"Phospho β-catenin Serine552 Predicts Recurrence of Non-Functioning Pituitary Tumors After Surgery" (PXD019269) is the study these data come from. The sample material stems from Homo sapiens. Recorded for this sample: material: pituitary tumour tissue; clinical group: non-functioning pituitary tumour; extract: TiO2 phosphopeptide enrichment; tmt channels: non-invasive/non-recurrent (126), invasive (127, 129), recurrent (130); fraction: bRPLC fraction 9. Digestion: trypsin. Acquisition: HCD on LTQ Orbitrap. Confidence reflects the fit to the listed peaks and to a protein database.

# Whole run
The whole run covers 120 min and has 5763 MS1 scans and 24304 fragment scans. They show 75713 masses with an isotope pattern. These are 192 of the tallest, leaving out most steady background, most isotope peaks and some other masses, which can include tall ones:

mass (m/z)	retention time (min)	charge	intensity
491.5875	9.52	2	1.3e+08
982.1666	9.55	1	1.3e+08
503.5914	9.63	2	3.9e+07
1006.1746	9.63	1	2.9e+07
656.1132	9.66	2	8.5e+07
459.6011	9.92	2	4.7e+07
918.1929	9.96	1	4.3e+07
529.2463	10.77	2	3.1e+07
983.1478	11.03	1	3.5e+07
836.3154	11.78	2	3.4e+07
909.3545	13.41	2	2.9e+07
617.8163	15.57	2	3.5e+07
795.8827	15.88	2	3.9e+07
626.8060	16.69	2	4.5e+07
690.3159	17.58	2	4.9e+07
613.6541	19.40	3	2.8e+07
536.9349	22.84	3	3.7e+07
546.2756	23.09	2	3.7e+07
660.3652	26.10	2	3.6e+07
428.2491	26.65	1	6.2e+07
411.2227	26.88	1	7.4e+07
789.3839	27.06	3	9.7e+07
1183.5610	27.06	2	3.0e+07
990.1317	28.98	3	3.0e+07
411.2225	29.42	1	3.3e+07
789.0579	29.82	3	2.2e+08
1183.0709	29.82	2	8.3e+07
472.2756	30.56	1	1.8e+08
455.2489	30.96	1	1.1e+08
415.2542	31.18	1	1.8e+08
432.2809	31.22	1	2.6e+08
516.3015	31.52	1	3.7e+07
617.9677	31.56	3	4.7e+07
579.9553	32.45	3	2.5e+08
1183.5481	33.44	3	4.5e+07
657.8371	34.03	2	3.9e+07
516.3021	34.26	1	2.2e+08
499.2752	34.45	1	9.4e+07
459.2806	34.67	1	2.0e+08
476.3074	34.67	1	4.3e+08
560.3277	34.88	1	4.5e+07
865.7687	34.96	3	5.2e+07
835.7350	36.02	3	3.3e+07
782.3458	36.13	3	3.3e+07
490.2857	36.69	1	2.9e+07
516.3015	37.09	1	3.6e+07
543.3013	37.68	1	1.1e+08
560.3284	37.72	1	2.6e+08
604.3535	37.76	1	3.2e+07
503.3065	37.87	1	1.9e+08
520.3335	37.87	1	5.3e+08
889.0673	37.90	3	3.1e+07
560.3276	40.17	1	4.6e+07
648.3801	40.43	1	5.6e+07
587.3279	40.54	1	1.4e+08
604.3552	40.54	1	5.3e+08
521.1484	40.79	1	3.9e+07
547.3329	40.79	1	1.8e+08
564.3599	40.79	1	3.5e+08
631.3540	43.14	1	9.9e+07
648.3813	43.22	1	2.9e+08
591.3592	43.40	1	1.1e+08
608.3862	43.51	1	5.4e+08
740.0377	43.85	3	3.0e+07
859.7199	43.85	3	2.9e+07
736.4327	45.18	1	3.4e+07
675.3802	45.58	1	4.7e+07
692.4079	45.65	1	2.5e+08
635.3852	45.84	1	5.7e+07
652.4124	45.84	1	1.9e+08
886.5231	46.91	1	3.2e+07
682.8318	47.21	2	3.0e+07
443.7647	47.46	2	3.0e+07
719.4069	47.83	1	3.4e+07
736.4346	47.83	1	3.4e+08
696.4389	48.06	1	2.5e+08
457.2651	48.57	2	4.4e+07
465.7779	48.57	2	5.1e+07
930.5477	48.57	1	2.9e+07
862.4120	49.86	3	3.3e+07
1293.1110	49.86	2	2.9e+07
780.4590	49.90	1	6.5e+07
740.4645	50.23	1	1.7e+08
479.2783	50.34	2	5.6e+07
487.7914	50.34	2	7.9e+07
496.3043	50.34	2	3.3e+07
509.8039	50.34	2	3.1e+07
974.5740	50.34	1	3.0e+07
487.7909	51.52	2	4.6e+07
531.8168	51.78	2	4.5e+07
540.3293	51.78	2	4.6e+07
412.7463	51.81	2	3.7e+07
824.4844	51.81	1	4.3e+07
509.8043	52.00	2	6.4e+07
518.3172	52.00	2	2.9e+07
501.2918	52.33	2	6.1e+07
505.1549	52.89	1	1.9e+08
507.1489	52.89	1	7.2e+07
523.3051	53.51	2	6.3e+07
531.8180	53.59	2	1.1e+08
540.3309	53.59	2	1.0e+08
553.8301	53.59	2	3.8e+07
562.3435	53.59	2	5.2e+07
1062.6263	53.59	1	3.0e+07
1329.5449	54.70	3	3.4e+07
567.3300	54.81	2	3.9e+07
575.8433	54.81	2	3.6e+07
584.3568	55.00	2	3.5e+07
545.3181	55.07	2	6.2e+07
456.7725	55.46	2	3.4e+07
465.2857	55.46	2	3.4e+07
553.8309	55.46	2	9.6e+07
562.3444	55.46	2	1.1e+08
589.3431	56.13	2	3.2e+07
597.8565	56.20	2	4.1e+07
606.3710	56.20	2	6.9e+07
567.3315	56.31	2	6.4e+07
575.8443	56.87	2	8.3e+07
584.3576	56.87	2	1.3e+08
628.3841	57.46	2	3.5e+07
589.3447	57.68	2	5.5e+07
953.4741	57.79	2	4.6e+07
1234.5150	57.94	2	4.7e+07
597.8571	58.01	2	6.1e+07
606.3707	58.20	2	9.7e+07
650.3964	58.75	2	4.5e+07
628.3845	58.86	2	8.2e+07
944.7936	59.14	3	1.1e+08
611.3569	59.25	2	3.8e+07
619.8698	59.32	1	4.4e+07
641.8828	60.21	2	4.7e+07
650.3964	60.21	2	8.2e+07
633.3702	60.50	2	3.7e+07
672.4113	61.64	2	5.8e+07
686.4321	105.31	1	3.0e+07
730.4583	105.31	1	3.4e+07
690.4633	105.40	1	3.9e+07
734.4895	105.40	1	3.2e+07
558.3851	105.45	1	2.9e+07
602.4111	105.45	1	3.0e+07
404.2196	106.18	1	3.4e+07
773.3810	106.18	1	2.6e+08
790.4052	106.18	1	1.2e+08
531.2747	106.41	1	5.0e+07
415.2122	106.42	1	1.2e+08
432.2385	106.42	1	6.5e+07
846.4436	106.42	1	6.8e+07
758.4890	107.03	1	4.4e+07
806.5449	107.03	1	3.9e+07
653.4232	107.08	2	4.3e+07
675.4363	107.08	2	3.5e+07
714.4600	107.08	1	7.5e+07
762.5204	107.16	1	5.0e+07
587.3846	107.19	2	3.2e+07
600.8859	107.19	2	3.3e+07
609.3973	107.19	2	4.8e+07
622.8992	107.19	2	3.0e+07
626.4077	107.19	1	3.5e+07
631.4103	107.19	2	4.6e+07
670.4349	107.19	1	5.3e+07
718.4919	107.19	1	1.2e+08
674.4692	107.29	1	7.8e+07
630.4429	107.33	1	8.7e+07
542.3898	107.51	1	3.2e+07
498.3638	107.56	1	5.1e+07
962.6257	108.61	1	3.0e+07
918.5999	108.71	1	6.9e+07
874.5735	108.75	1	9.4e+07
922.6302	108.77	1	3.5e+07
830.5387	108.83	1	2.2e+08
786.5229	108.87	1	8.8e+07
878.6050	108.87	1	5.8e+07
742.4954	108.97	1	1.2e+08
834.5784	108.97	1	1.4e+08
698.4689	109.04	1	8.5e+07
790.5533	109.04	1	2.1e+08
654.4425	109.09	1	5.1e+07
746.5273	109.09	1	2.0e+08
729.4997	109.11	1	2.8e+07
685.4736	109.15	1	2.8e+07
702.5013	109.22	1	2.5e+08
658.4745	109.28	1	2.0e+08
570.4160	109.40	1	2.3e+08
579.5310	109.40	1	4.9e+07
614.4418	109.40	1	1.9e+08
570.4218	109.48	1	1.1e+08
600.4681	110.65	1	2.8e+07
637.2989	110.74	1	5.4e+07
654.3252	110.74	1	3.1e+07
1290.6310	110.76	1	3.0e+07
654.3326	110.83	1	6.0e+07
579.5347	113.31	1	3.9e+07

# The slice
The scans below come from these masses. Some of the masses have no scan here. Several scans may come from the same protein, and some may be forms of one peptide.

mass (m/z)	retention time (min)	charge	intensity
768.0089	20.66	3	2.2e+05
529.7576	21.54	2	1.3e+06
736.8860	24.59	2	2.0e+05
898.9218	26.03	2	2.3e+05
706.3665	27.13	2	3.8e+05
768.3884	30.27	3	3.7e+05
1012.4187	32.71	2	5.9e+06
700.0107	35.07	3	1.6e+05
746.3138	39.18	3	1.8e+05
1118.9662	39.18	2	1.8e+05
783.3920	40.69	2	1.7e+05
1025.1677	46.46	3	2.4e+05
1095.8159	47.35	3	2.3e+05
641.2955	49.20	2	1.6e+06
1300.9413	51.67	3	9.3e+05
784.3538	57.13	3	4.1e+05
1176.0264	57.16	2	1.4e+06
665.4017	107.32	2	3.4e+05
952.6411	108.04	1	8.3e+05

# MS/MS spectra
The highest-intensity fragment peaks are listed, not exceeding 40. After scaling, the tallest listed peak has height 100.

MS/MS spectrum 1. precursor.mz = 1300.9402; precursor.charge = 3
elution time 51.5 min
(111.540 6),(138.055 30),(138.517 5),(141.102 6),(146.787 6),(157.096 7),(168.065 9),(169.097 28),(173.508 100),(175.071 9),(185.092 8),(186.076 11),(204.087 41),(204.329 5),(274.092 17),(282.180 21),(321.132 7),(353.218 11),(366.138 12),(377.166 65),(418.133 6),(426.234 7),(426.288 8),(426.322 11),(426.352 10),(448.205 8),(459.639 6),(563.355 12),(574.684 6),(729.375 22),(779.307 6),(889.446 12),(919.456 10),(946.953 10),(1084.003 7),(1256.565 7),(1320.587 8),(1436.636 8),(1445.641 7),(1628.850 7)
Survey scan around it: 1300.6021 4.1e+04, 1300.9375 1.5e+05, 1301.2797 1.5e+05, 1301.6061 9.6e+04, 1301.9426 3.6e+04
Leading candidate: (+229.16)-LSTEGSDQEK(+229.16)EDDGSESEEEYSAPLPALAPSSS picked at isotope +1 [0.90]
Protein: Peptidyl-glycine alpha-amidating monooxygenase (PAM, P19021)
Assigned peaks: y2-H2O (175.071), internal APL (282.180), internal PALA (353.218), y4 (377.166), y5 (448.205), internal PLPALA (563.355), y8 (729.375), b12^2 (889.446), b7 (919.456), b13^2 (946.953), b20^2 (1320.587), b22-H2O^2 (1436.636), b22^2 (1445.641)

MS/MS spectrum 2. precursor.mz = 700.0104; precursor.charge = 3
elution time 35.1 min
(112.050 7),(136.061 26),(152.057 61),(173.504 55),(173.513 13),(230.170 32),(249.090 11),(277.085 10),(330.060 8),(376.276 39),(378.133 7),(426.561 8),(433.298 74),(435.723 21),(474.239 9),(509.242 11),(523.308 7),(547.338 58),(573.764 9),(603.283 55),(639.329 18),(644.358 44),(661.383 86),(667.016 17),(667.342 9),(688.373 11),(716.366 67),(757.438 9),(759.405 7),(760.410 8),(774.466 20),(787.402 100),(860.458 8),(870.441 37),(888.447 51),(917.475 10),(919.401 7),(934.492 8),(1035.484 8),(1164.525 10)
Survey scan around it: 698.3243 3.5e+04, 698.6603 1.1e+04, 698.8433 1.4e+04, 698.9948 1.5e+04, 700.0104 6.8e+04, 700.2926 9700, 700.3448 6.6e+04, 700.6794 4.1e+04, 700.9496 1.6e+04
Leading candidate: (+229.16)-EDEIATM(+15.99)EC(+57.02)INNGK(+229.16) [0.99]
Protein: 4-trimethylaminobutyraldehyde dehydrogenase (ALDH9A1, P49189)
Assigned peaks: tag ion (230.170), internal TM(+15.99) (249.090), internal M(+15.99)E (277.085), y1 (376.276), internal TM(+15.99)E (378.133), y2 (433.298), b2 (474.239), y3 (547.338), b3 (603.283), y4-NH3 (644.358), y4 (661.383), a4 (688.373), b4 (716.366), y5-NH3 (757.438), a5 (759.405), y5 (774.466), b5 (787.402), a6 (860.458), b6-H2O (870.441), b6 (888.447), y6-NH3 (917.475), y6 (934.492), b7 (1035.484), b8 (1164.525)

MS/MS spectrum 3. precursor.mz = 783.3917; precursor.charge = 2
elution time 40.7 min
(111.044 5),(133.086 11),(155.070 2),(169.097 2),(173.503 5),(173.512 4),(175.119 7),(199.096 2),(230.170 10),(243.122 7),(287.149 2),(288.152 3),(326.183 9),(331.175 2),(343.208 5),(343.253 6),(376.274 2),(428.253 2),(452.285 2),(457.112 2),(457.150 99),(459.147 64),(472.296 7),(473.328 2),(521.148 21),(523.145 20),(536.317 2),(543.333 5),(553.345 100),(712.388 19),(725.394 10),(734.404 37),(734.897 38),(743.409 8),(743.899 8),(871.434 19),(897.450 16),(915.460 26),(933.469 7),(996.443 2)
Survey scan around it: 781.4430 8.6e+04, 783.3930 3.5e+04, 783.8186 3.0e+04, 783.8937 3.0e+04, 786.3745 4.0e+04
Leading candidate: (+229.16)-LEAS(+79.97)TSDPLPAR [0.60] or (+229.16)-LEASTS(+79.97)DPLPAR [0.20] or (+229.16)-LEAST(+79.97)SDPLPAR [0.20]
The peaks do not settle the modification site.
Protein: PH and SEC7 domain-containing protein 1 (PSD, A5PKW4)
Assigned peaks for the first candidate: y1 (175.119), tag ion (230.170), y3-NH3 (326.183), y3 (343.208), b1 (343.253), b2 (472.296), y5-NH3 (536.317), b3 (543.333), y5 (553.345), precursor-H3PO4^2 (734.404), b7-H3PO4 (915.460)

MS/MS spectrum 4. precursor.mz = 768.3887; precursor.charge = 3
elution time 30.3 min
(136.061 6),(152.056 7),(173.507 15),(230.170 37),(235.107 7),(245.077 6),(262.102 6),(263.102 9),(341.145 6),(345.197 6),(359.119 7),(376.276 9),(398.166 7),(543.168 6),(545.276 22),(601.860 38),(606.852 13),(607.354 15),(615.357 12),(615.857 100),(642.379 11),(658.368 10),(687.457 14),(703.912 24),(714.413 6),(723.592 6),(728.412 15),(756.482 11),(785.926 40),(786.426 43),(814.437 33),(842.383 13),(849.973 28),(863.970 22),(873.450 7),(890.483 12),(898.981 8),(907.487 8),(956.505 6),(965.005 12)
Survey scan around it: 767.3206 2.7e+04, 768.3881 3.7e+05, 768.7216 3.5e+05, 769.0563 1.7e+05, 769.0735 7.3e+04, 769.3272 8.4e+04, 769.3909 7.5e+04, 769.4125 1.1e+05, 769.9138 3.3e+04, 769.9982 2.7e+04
Leading candidate: (+229.16)-DAELQSK(+229.16)PQDGVSNNNE [0.99]
Protein: Rho GTPase-activating protein 24 (ARHGAP24, Q8N264)
Assigned peaks: tag ion (230.170), y2-NH3 (245.077), y2 (262.102), internal PQD (341.145), b1 (345.197), y3-NH3 (359.119), internal PQDG (398.166), b3 (545.276), b7-H2O^2 (606.852), b7-H2O^2 iso1 (607.354), b7^2 (615.857), b9^2 (728.412), b10^2 (785.926), b10^2 iso1 (786.426), b11^2 (814.437), b12^2 (863.970), b6 (873.450), b13-NH3^2 (898.981), b13^2 (907.487)

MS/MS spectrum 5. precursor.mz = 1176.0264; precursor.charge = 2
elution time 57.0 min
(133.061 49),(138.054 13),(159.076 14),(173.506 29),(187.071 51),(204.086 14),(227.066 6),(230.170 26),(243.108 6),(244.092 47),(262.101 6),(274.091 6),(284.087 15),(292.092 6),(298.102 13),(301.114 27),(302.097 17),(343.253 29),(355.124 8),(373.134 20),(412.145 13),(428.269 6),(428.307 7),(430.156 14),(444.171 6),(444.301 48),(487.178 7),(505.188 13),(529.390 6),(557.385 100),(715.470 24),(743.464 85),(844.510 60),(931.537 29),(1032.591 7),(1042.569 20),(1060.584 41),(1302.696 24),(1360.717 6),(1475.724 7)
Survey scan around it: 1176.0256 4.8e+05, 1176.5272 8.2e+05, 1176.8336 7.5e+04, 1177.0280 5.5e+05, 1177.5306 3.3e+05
Leading candidate: (+229.16)-LTLWTSENQGDEGDAGEGEN [0.99]
Protein: 14-3-3 protein beta/alpha (YWHAB, P31946)
Assigned peaks: y1 (133.061), internal EG-CO (159.076), internal EG (187.071), tag ion (230.170), internal NQ (243.108), y2-H2O (244.092), y2 (262.101), y3-H2O (301.114), y3-NH3 (302.097), b1 (343.253), internal EGDA (373.134), y4-H2O (430.156), b2 (444.301), y5-H2O (487.178), y5 (505.188), a3 (529.390), b3 (557.385), a4 (715.470), b4 (743.464), b5 (844.510), b6 (931.537), a7 (1032.591), b7-H2O (1042.569), b7 (1060.584), b9 (1302.696)

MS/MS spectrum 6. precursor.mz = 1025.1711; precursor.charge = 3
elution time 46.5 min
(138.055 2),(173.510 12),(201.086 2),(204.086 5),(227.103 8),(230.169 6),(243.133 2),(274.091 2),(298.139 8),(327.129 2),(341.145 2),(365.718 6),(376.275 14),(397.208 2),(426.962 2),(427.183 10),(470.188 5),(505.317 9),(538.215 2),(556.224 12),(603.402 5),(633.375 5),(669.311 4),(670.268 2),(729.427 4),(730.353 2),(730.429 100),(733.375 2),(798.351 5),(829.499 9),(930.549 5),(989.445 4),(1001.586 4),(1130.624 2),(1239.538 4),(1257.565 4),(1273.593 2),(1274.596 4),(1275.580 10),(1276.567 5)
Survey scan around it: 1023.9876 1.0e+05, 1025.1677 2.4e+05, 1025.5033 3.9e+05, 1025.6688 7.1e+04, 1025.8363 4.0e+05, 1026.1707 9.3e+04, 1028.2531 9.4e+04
Leading candidate: IGTETTEGAESAQPEAEELEATVPQEK(+229.16) [0.90]
Protein: Amphiphysin (AMPH, P49418)
Assigned peaks: internal AE (201.086), internal PE (227.103), tag ion (230.169), internal EL (243.133), internal PEA (298.139), y4^2 (365.718), y1 (376.275), internal PEAE (427.183), y2 (505.317), internal PEAEE (556.224), y3 (633.375), internal PEAEEL (669.311), y4 (730.429), y5 (829.499), y6 (930.549), b10 (989.445), y7 (1001.586), y8 (1130.624), b13-H2O (1257.565), b13 (1275.580)

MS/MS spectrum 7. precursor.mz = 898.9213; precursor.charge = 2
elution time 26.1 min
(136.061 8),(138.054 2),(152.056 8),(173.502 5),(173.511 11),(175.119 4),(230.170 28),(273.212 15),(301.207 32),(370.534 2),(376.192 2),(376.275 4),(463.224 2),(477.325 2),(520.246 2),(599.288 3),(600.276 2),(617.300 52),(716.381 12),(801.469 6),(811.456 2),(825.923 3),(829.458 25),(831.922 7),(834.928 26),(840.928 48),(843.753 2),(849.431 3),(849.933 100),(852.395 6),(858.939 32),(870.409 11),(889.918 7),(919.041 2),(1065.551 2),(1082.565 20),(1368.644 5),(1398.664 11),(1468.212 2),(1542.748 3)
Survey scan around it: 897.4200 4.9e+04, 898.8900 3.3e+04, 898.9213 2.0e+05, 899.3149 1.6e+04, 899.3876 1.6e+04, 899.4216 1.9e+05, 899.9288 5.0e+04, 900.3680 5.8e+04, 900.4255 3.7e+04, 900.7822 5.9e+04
Leading candidate: (+229.16)-APSGSSLPSS(+79.97)PGSNSR [0.90] or (+229.16)-APSGSSLPS(+79.97)SPGSNSR [0.05]
The peaks do not settle the modification site.
Protein: BTB/POZ domain-containing protein 9 (BTBD9, Q96Q07)
Assigned peaks for the first candidate: y1 (175.119), tag ion (230.170), a1 (273.212), b1 (301.207), y3 (376.192), y4 (463.224), y5 (520.246), y6-H2O (599.288), y6-NH3 (600.276), y6 (617.300), b6 (716.381), a7 (801.469), b7-H2O (811.456), b7 (829.458), precursor-H3PO4^2 (849.933), y9-H3PO4 (870.409), precursor-H2O^2 (889.918), b10-H3PO4 (1082.565), y15-H3PO4 (1398.664)

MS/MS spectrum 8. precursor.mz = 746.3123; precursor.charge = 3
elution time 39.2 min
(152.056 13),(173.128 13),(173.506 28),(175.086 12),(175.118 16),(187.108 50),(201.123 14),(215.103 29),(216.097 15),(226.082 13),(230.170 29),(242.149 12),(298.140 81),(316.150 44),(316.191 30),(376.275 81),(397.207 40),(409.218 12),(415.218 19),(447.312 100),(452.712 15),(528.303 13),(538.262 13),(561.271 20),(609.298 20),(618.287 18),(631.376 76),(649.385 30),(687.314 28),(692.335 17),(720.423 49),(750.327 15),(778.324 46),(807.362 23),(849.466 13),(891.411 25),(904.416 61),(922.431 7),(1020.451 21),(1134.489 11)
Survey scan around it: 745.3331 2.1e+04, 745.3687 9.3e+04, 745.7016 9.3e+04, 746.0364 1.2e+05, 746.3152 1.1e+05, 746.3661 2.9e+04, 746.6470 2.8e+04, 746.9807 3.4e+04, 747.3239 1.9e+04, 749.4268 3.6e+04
Leading candidate: (+229.16)-TDDGC(+57.02)LENTPDT(+79.97)AEFSR [0.99]
Protein: a variant or close relative of Neuroendocrine protein 7B2 (SCG5, P05408)
Assigned peaks: y1 (175.118), tag ion (230.170), y3 (409.218), y8-H3PO4^2 (452.712), y4 (538.262), b3 (561.271), y5 (609.298), b4 (618.287), y6-H3PO4 (692.335), a5 (750.327), b5 (778.324), y7-H3PO4 (807.362), b6 (891.411), y8-H3PO4 (904.416), b7 (1020.451), b8 (1134.489)

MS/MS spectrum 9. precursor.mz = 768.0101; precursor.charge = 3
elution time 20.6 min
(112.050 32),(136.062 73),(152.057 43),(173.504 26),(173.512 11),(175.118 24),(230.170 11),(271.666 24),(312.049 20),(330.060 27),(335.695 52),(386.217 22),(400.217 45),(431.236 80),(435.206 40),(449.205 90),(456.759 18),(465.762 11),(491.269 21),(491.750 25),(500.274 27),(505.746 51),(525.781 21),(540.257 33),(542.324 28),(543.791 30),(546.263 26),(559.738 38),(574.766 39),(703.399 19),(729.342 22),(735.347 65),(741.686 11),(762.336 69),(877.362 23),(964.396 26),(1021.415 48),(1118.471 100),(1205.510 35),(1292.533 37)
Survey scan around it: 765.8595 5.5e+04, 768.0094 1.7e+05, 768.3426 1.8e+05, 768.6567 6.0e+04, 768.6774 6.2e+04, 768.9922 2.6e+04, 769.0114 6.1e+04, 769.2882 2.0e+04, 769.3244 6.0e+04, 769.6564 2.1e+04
Leading candidate: (+229.16)-RSS(+79.97)QELSSPGSDSEDAGGAR [0.65] or (+229.16)-RS(+79.97)SQELSSPGSDSEDAGGAR [0.35]
The peaks do not settle the modification site.
Protein: C-Jun-amino-terminal kinase-interacting protein 2 (MAPK8IP2, Q13387)
Assigned peaks for the first candidate: y1 (175.118), tag ion (230.170), b3-H3PO4^2 (271.666), b4-H3PO4^2 (335.695), b5-H3PO4^2 (400.217), y5 (431.236), b5^2 (449.205), b6-H3PO4^2 (456.759), b7-H3PO4^2 (500.274), b6^2 (505.746), b7-H2O^2 (540.257), b3-H3PO4 (542.324), b8-H3PO4^2 (543.791), y6 (546.263), y12^2 (559.738), precursor-H3PO4^3 (735.347), y8 (762.336), y9 (877.362), y10 (964.396), y11 (1021.415), y12 (1118.471), y13 (1205.510), y14 (1292.533)

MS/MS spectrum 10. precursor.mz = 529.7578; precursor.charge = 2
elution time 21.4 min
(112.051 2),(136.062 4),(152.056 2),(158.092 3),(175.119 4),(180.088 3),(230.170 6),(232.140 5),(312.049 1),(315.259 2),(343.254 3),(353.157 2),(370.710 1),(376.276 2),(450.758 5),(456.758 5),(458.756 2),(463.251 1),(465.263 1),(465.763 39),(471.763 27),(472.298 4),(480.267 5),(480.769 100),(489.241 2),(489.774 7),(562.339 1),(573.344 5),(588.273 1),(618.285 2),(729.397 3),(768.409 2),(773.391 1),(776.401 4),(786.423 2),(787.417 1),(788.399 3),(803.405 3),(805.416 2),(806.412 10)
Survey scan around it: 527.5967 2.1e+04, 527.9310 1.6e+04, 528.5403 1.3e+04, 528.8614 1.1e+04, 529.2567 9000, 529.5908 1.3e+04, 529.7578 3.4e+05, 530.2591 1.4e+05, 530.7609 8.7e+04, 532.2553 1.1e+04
Leading candidate: (+229.16)-LETSS(+79.97)GR [0.70] or (+229.16)-LETS(+79.97)SGR [0.25]
The peaks do not settle the modification site.
Protein: Peptidyl-glycine alpha-amidating monooxygenase (PAM, P19021)
Assigned peaks for the first candidate: y1-NH3 (158.092), y1 (175.119), tag ion (230.170), y2 (232.140), a1 (315.259), b1 (343.254), b2 (472.298), precursor-H3PO4^2 (480.769), y5-H3PO4 (489.241), b3 (573.344), y6-H3PO4 (618.285), b5-H3PO4 (729.397), b6-H3PO4 (786.423)

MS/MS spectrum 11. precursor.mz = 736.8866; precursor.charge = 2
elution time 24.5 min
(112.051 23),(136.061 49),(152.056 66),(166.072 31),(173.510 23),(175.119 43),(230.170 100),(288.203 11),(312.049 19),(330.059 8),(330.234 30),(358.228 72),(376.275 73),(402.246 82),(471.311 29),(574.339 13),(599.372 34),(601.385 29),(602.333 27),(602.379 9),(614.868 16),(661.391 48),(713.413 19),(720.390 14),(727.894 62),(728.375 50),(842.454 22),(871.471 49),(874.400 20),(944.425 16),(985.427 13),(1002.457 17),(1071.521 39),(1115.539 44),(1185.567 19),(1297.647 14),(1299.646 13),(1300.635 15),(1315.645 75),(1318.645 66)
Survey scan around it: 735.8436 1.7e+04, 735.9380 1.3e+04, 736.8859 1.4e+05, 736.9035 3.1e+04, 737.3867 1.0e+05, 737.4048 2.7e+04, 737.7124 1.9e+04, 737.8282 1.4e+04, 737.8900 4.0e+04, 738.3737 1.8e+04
Leading candidate: (+229.16)-QLQNENDNLR [0.99]
Protein: Centrosomal protein of 85 kDa-like (CEP85L, Q5SZL2)
Assigned peaks: y1 (175.119), tag ion (230.170), y2 (288.203), a1 (330.234), b1 (358.228), y3 (402.246), b2 (471.311), b3 (599.372), b4 (713.413), precursor-NH3^2 (728.375), b5 (842.454), y7 (874.400), y8-NH3 (985.427), y8 (1002.457), b7 (1071.521), y9 (1115.539), b8 (1185.567)

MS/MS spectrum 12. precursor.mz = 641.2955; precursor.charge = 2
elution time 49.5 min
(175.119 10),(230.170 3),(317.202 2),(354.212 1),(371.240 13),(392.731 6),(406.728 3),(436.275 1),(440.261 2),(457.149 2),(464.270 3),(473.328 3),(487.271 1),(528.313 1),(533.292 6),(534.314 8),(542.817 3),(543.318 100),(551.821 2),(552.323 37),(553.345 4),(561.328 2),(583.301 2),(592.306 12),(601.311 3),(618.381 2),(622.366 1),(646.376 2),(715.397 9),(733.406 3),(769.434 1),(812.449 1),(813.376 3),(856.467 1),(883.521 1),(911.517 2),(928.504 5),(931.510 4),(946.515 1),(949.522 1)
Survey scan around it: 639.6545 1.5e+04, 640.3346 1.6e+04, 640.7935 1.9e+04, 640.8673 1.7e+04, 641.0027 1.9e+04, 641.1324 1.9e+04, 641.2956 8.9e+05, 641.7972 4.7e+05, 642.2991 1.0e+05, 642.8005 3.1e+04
Leading candidate: (+229.16)-SFS(+79.97)IS(+79.97)PVR [0.99]
Protein: Protein SON (SON, P18583)
Assigned peaks: y1 (175.119), tag ion (230.170), b1 (317.202), y3-NH3 (354.212), y3 (371.240), a2 (436.275), y4-H3PO4 (440.261), b2 (464.270), b3-H3PO4 (533.292), y5-H3PO4 (553.345), precursor-H3PO4^2 (592.306), b4-H3PO4 (646.376), b5-H3PO4 (813.376)

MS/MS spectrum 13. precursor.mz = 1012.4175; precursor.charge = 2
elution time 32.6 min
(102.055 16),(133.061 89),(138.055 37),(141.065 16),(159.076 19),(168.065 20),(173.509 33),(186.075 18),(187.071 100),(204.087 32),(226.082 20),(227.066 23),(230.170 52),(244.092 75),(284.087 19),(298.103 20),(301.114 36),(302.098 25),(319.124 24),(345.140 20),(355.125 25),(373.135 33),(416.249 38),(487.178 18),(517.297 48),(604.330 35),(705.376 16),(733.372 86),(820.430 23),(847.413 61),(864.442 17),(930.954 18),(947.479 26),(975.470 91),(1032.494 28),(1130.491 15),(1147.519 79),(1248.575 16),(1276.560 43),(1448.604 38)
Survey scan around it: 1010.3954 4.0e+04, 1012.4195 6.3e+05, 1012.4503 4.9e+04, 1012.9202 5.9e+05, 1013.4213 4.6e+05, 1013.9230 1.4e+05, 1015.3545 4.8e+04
Against scan 5, this peptide measures about 327.22 Da lighter. Shared peaks include scan 5's y1. Moved by the same mass: that scan's b4 to 416.249 (b1 here), b5 to 517.297 (b2 here), b6 to 604.330 (b3 here), b7 to 733.372 (b4 here), b9 to 975.470 (b6 here).
Leading candidate: (+229.16)-WTSENQGDEGDAGEGEN [0.99]
Protein: 14-3-3 protein beta/alpha (YWHAB, P31946)
Assigned peaks: immonium E (102.055), y1 (133.061), internal EG-CO (159.076), internal EG (187.071), tag ion (230.170), y2-H2O (244.092), y3-H2O (301.114), y3-NH3 (302.098), y3 (319.124), internal EGDA (373.135), b1 (416.249), y5-H2O (487.178), b2 (517.297), b3 (604.330), a4 (705.376), b4 (733.372), b5 (847.413), a6 (947.479), b6 (975.470), b7 (1032.494), b8-NH3 (1130.491), b8 (1147.519), a9 (1248.575), b9 (1276.560), b11 (1448.604)

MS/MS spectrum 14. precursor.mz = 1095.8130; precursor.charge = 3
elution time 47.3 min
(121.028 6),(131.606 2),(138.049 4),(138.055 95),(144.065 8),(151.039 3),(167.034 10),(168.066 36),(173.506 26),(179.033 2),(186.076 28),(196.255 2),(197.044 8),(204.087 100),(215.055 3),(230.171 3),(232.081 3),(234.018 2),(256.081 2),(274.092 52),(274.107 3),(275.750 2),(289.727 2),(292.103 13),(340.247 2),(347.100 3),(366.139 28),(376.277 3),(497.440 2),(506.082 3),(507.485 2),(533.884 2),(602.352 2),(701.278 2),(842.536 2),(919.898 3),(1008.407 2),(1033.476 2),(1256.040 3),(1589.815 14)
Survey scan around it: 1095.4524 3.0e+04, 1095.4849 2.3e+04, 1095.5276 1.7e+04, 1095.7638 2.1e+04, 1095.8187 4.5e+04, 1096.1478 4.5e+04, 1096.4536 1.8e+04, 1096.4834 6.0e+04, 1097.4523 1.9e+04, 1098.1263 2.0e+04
Leading candidate: unassigned

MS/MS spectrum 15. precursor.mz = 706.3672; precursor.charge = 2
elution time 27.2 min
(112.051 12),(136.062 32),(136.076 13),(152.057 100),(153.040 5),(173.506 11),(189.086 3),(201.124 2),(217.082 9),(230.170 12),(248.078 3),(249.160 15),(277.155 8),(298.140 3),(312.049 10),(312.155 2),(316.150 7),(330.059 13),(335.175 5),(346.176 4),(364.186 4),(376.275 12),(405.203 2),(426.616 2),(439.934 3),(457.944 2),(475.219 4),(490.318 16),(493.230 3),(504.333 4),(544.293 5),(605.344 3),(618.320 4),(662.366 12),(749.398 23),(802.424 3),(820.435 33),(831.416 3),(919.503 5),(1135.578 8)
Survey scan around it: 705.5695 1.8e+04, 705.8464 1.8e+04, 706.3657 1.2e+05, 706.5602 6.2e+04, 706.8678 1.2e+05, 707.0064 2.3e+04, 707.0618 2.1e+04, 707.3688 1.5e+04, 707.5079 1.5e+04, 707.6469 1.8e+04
Leading candidate: YLSEVASGDNK(+229.16) [0.99]
Protein: 14-3-3 protein beta/alpha (YWHAB, P31946)
Assigned peaks: immonium Y (136.076), tag ion (230.170), a2 (249.160), b2 (277.155), internal SEV-H2O (298.140), internal SEV (316.150), b3-H2O (346.176), b3 (364.186), y1 (376.275), b4-H2O (475.219), y2 (490.318), b4 (493.230), y3 (605.344), y4 (662.366), y5 (749.398), y6-H2O (802.424), y6 (820.435), y7 (919.503), y9 (1135.578)

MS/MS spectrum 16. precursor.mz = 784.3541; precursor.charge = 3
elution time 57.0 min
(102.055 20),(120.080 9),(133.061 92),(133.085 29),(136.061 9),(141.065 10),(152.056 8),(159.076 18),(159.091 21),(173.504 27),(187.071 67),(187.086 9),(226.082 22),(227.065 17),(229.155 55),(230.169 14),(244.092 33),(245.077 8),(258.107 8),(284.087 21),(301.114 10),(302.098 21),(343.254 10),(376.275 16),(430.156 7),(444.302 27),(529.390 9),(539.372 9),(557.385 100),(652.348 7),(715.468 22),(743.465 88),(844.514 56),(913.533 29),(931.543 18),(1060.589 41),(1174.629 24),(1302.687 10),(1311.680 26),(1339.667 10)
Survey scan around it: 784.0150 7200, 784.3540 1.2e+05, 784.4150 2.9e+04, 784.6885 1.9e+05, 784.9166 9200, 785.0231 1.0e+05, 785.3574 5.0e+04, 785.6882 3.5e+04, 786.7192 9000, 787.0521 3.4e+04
Same neutral mass as scan 5, in a different charge state and at about the same time. The peaks in common include that scan's b2, b3, b4, b5, b6, b7, b9 and y1.
Leading candidate: (+229.16)-LTLWTSENQGDEGDAGEGEN [0.99]
Protein: 14-3-3 protein beta/alpha (YWHAB, P31946)
Assigned peaks: immonium E (102.055), y1 (133.061), internal EG-CO (159.076), immonium W (159.091), internal EG (187.071), tag ion (230.169), y2-H2O (244.092), y2-NH3 (245.077), internal AGE (258.107), y3-H2O (301.114), y3-NH3 (302.098), b1 (343.254), y4-H2O (430.156), b2 (444.302), a3 (529.390), b3-H2O (539.372), b3 (557.385), a4 (715.468), b4 (743.465), b5 (844.514), b6-H2O (913.533), b6 (931.543), b7 (1060.589), b8 (1174.629), b9 (1302.687)

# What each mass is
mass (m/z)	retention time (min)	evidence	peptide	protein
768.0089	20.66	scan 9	(+229.16)-RSS(+79.97)QELSSPGSDSEDAGGAR (site uncertain)	MAPK8IP2
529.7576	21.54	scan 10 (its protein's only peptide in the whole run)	(+229.16)-LETSS(+79.97)GR (site uncertain)	PAM (rests on one peptide)
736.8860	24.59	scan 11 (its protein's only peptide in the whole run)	(+229.16)-QLQNENDNLR	CEP85L (rests on one peptide)
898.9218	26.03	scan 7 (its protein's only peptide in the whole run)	(+229.16)-APSGSSLPSS(+79.97)PGSNSR (site uncertain)	BTBD9 (rests on one peptide)
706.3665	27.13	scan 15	YLSEVASGDNK(+229.16)	YWHAB
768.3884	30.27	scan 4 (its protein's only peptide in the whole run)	(+229.16)-DAELQSK(+229.16)PQDGVSNNNE	ARHGAP24 (rests on one peptide)
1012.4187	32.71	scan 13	(+229.16)-WTSENQGDEGDAGEGEN	YWHAB
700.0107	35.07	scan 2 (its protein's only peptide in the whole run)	(+229.16)-EDEIATM(+15.99)EC(+57.02)INNGK(+229.16)	ALDH9A1 (rests on one peptide)
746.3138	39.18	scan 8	(+229.16)-TDDGC(+57.02)LENTPDT(+79.97)AEFSR	a variant or close relative of SCG5
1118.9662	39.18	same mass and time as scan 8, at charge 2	(+229.16)-TDDGC(+57.02)LENTPDT(+79.97)AEFSR	a variant or close relative of SCG5
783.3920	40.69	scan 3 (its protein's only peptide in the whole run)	(+229.16)-LEAS(+79.97)TSDPLPAR (site uncertain)	PSD (rests on one peptide)
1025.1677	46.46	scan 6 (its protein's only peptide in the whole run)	IGTETTEGAESAQPEAEELEATVPQEK(+229.16)	AMPH (rests on one peptide)
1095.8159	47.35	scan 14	no label	-
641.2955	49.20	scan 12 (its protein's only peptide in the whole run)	(+229.16)-SFS(+79.97)IS(+79.97)PVR	SON (rests on one peptide)
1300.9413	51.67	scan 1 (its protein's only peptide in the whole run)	(+229.16)-LSTEGSDQEK(+229.16)EDDGSESEEEYSAPLPALAPSSS picked at isotope +1	PAM (rests on one peptide)
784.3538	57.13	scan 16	(+229.16)-LTLWTSENQGDEGDAGEGEN	YWHAB
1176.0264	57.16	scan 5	(+229.16)-LTLWTSENQGDEGDAGEGEN	YWHAB
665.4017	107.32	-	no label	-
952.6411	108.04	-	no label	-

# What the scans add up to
- Scans 1 and 10: 2 peptides of Peptidyl-glycine alpha-amidating monooxygenase (PAM, P19021). These scans cover residues 902-908 and 941-973 of its 973 residues.
- Scans 5, 13, 15 and 16: 3 peptides of 14-3-3 protein beta/alpha (YWHAB, P31946). These scans cover residues 130-140 and 227-246 of its 246 residues.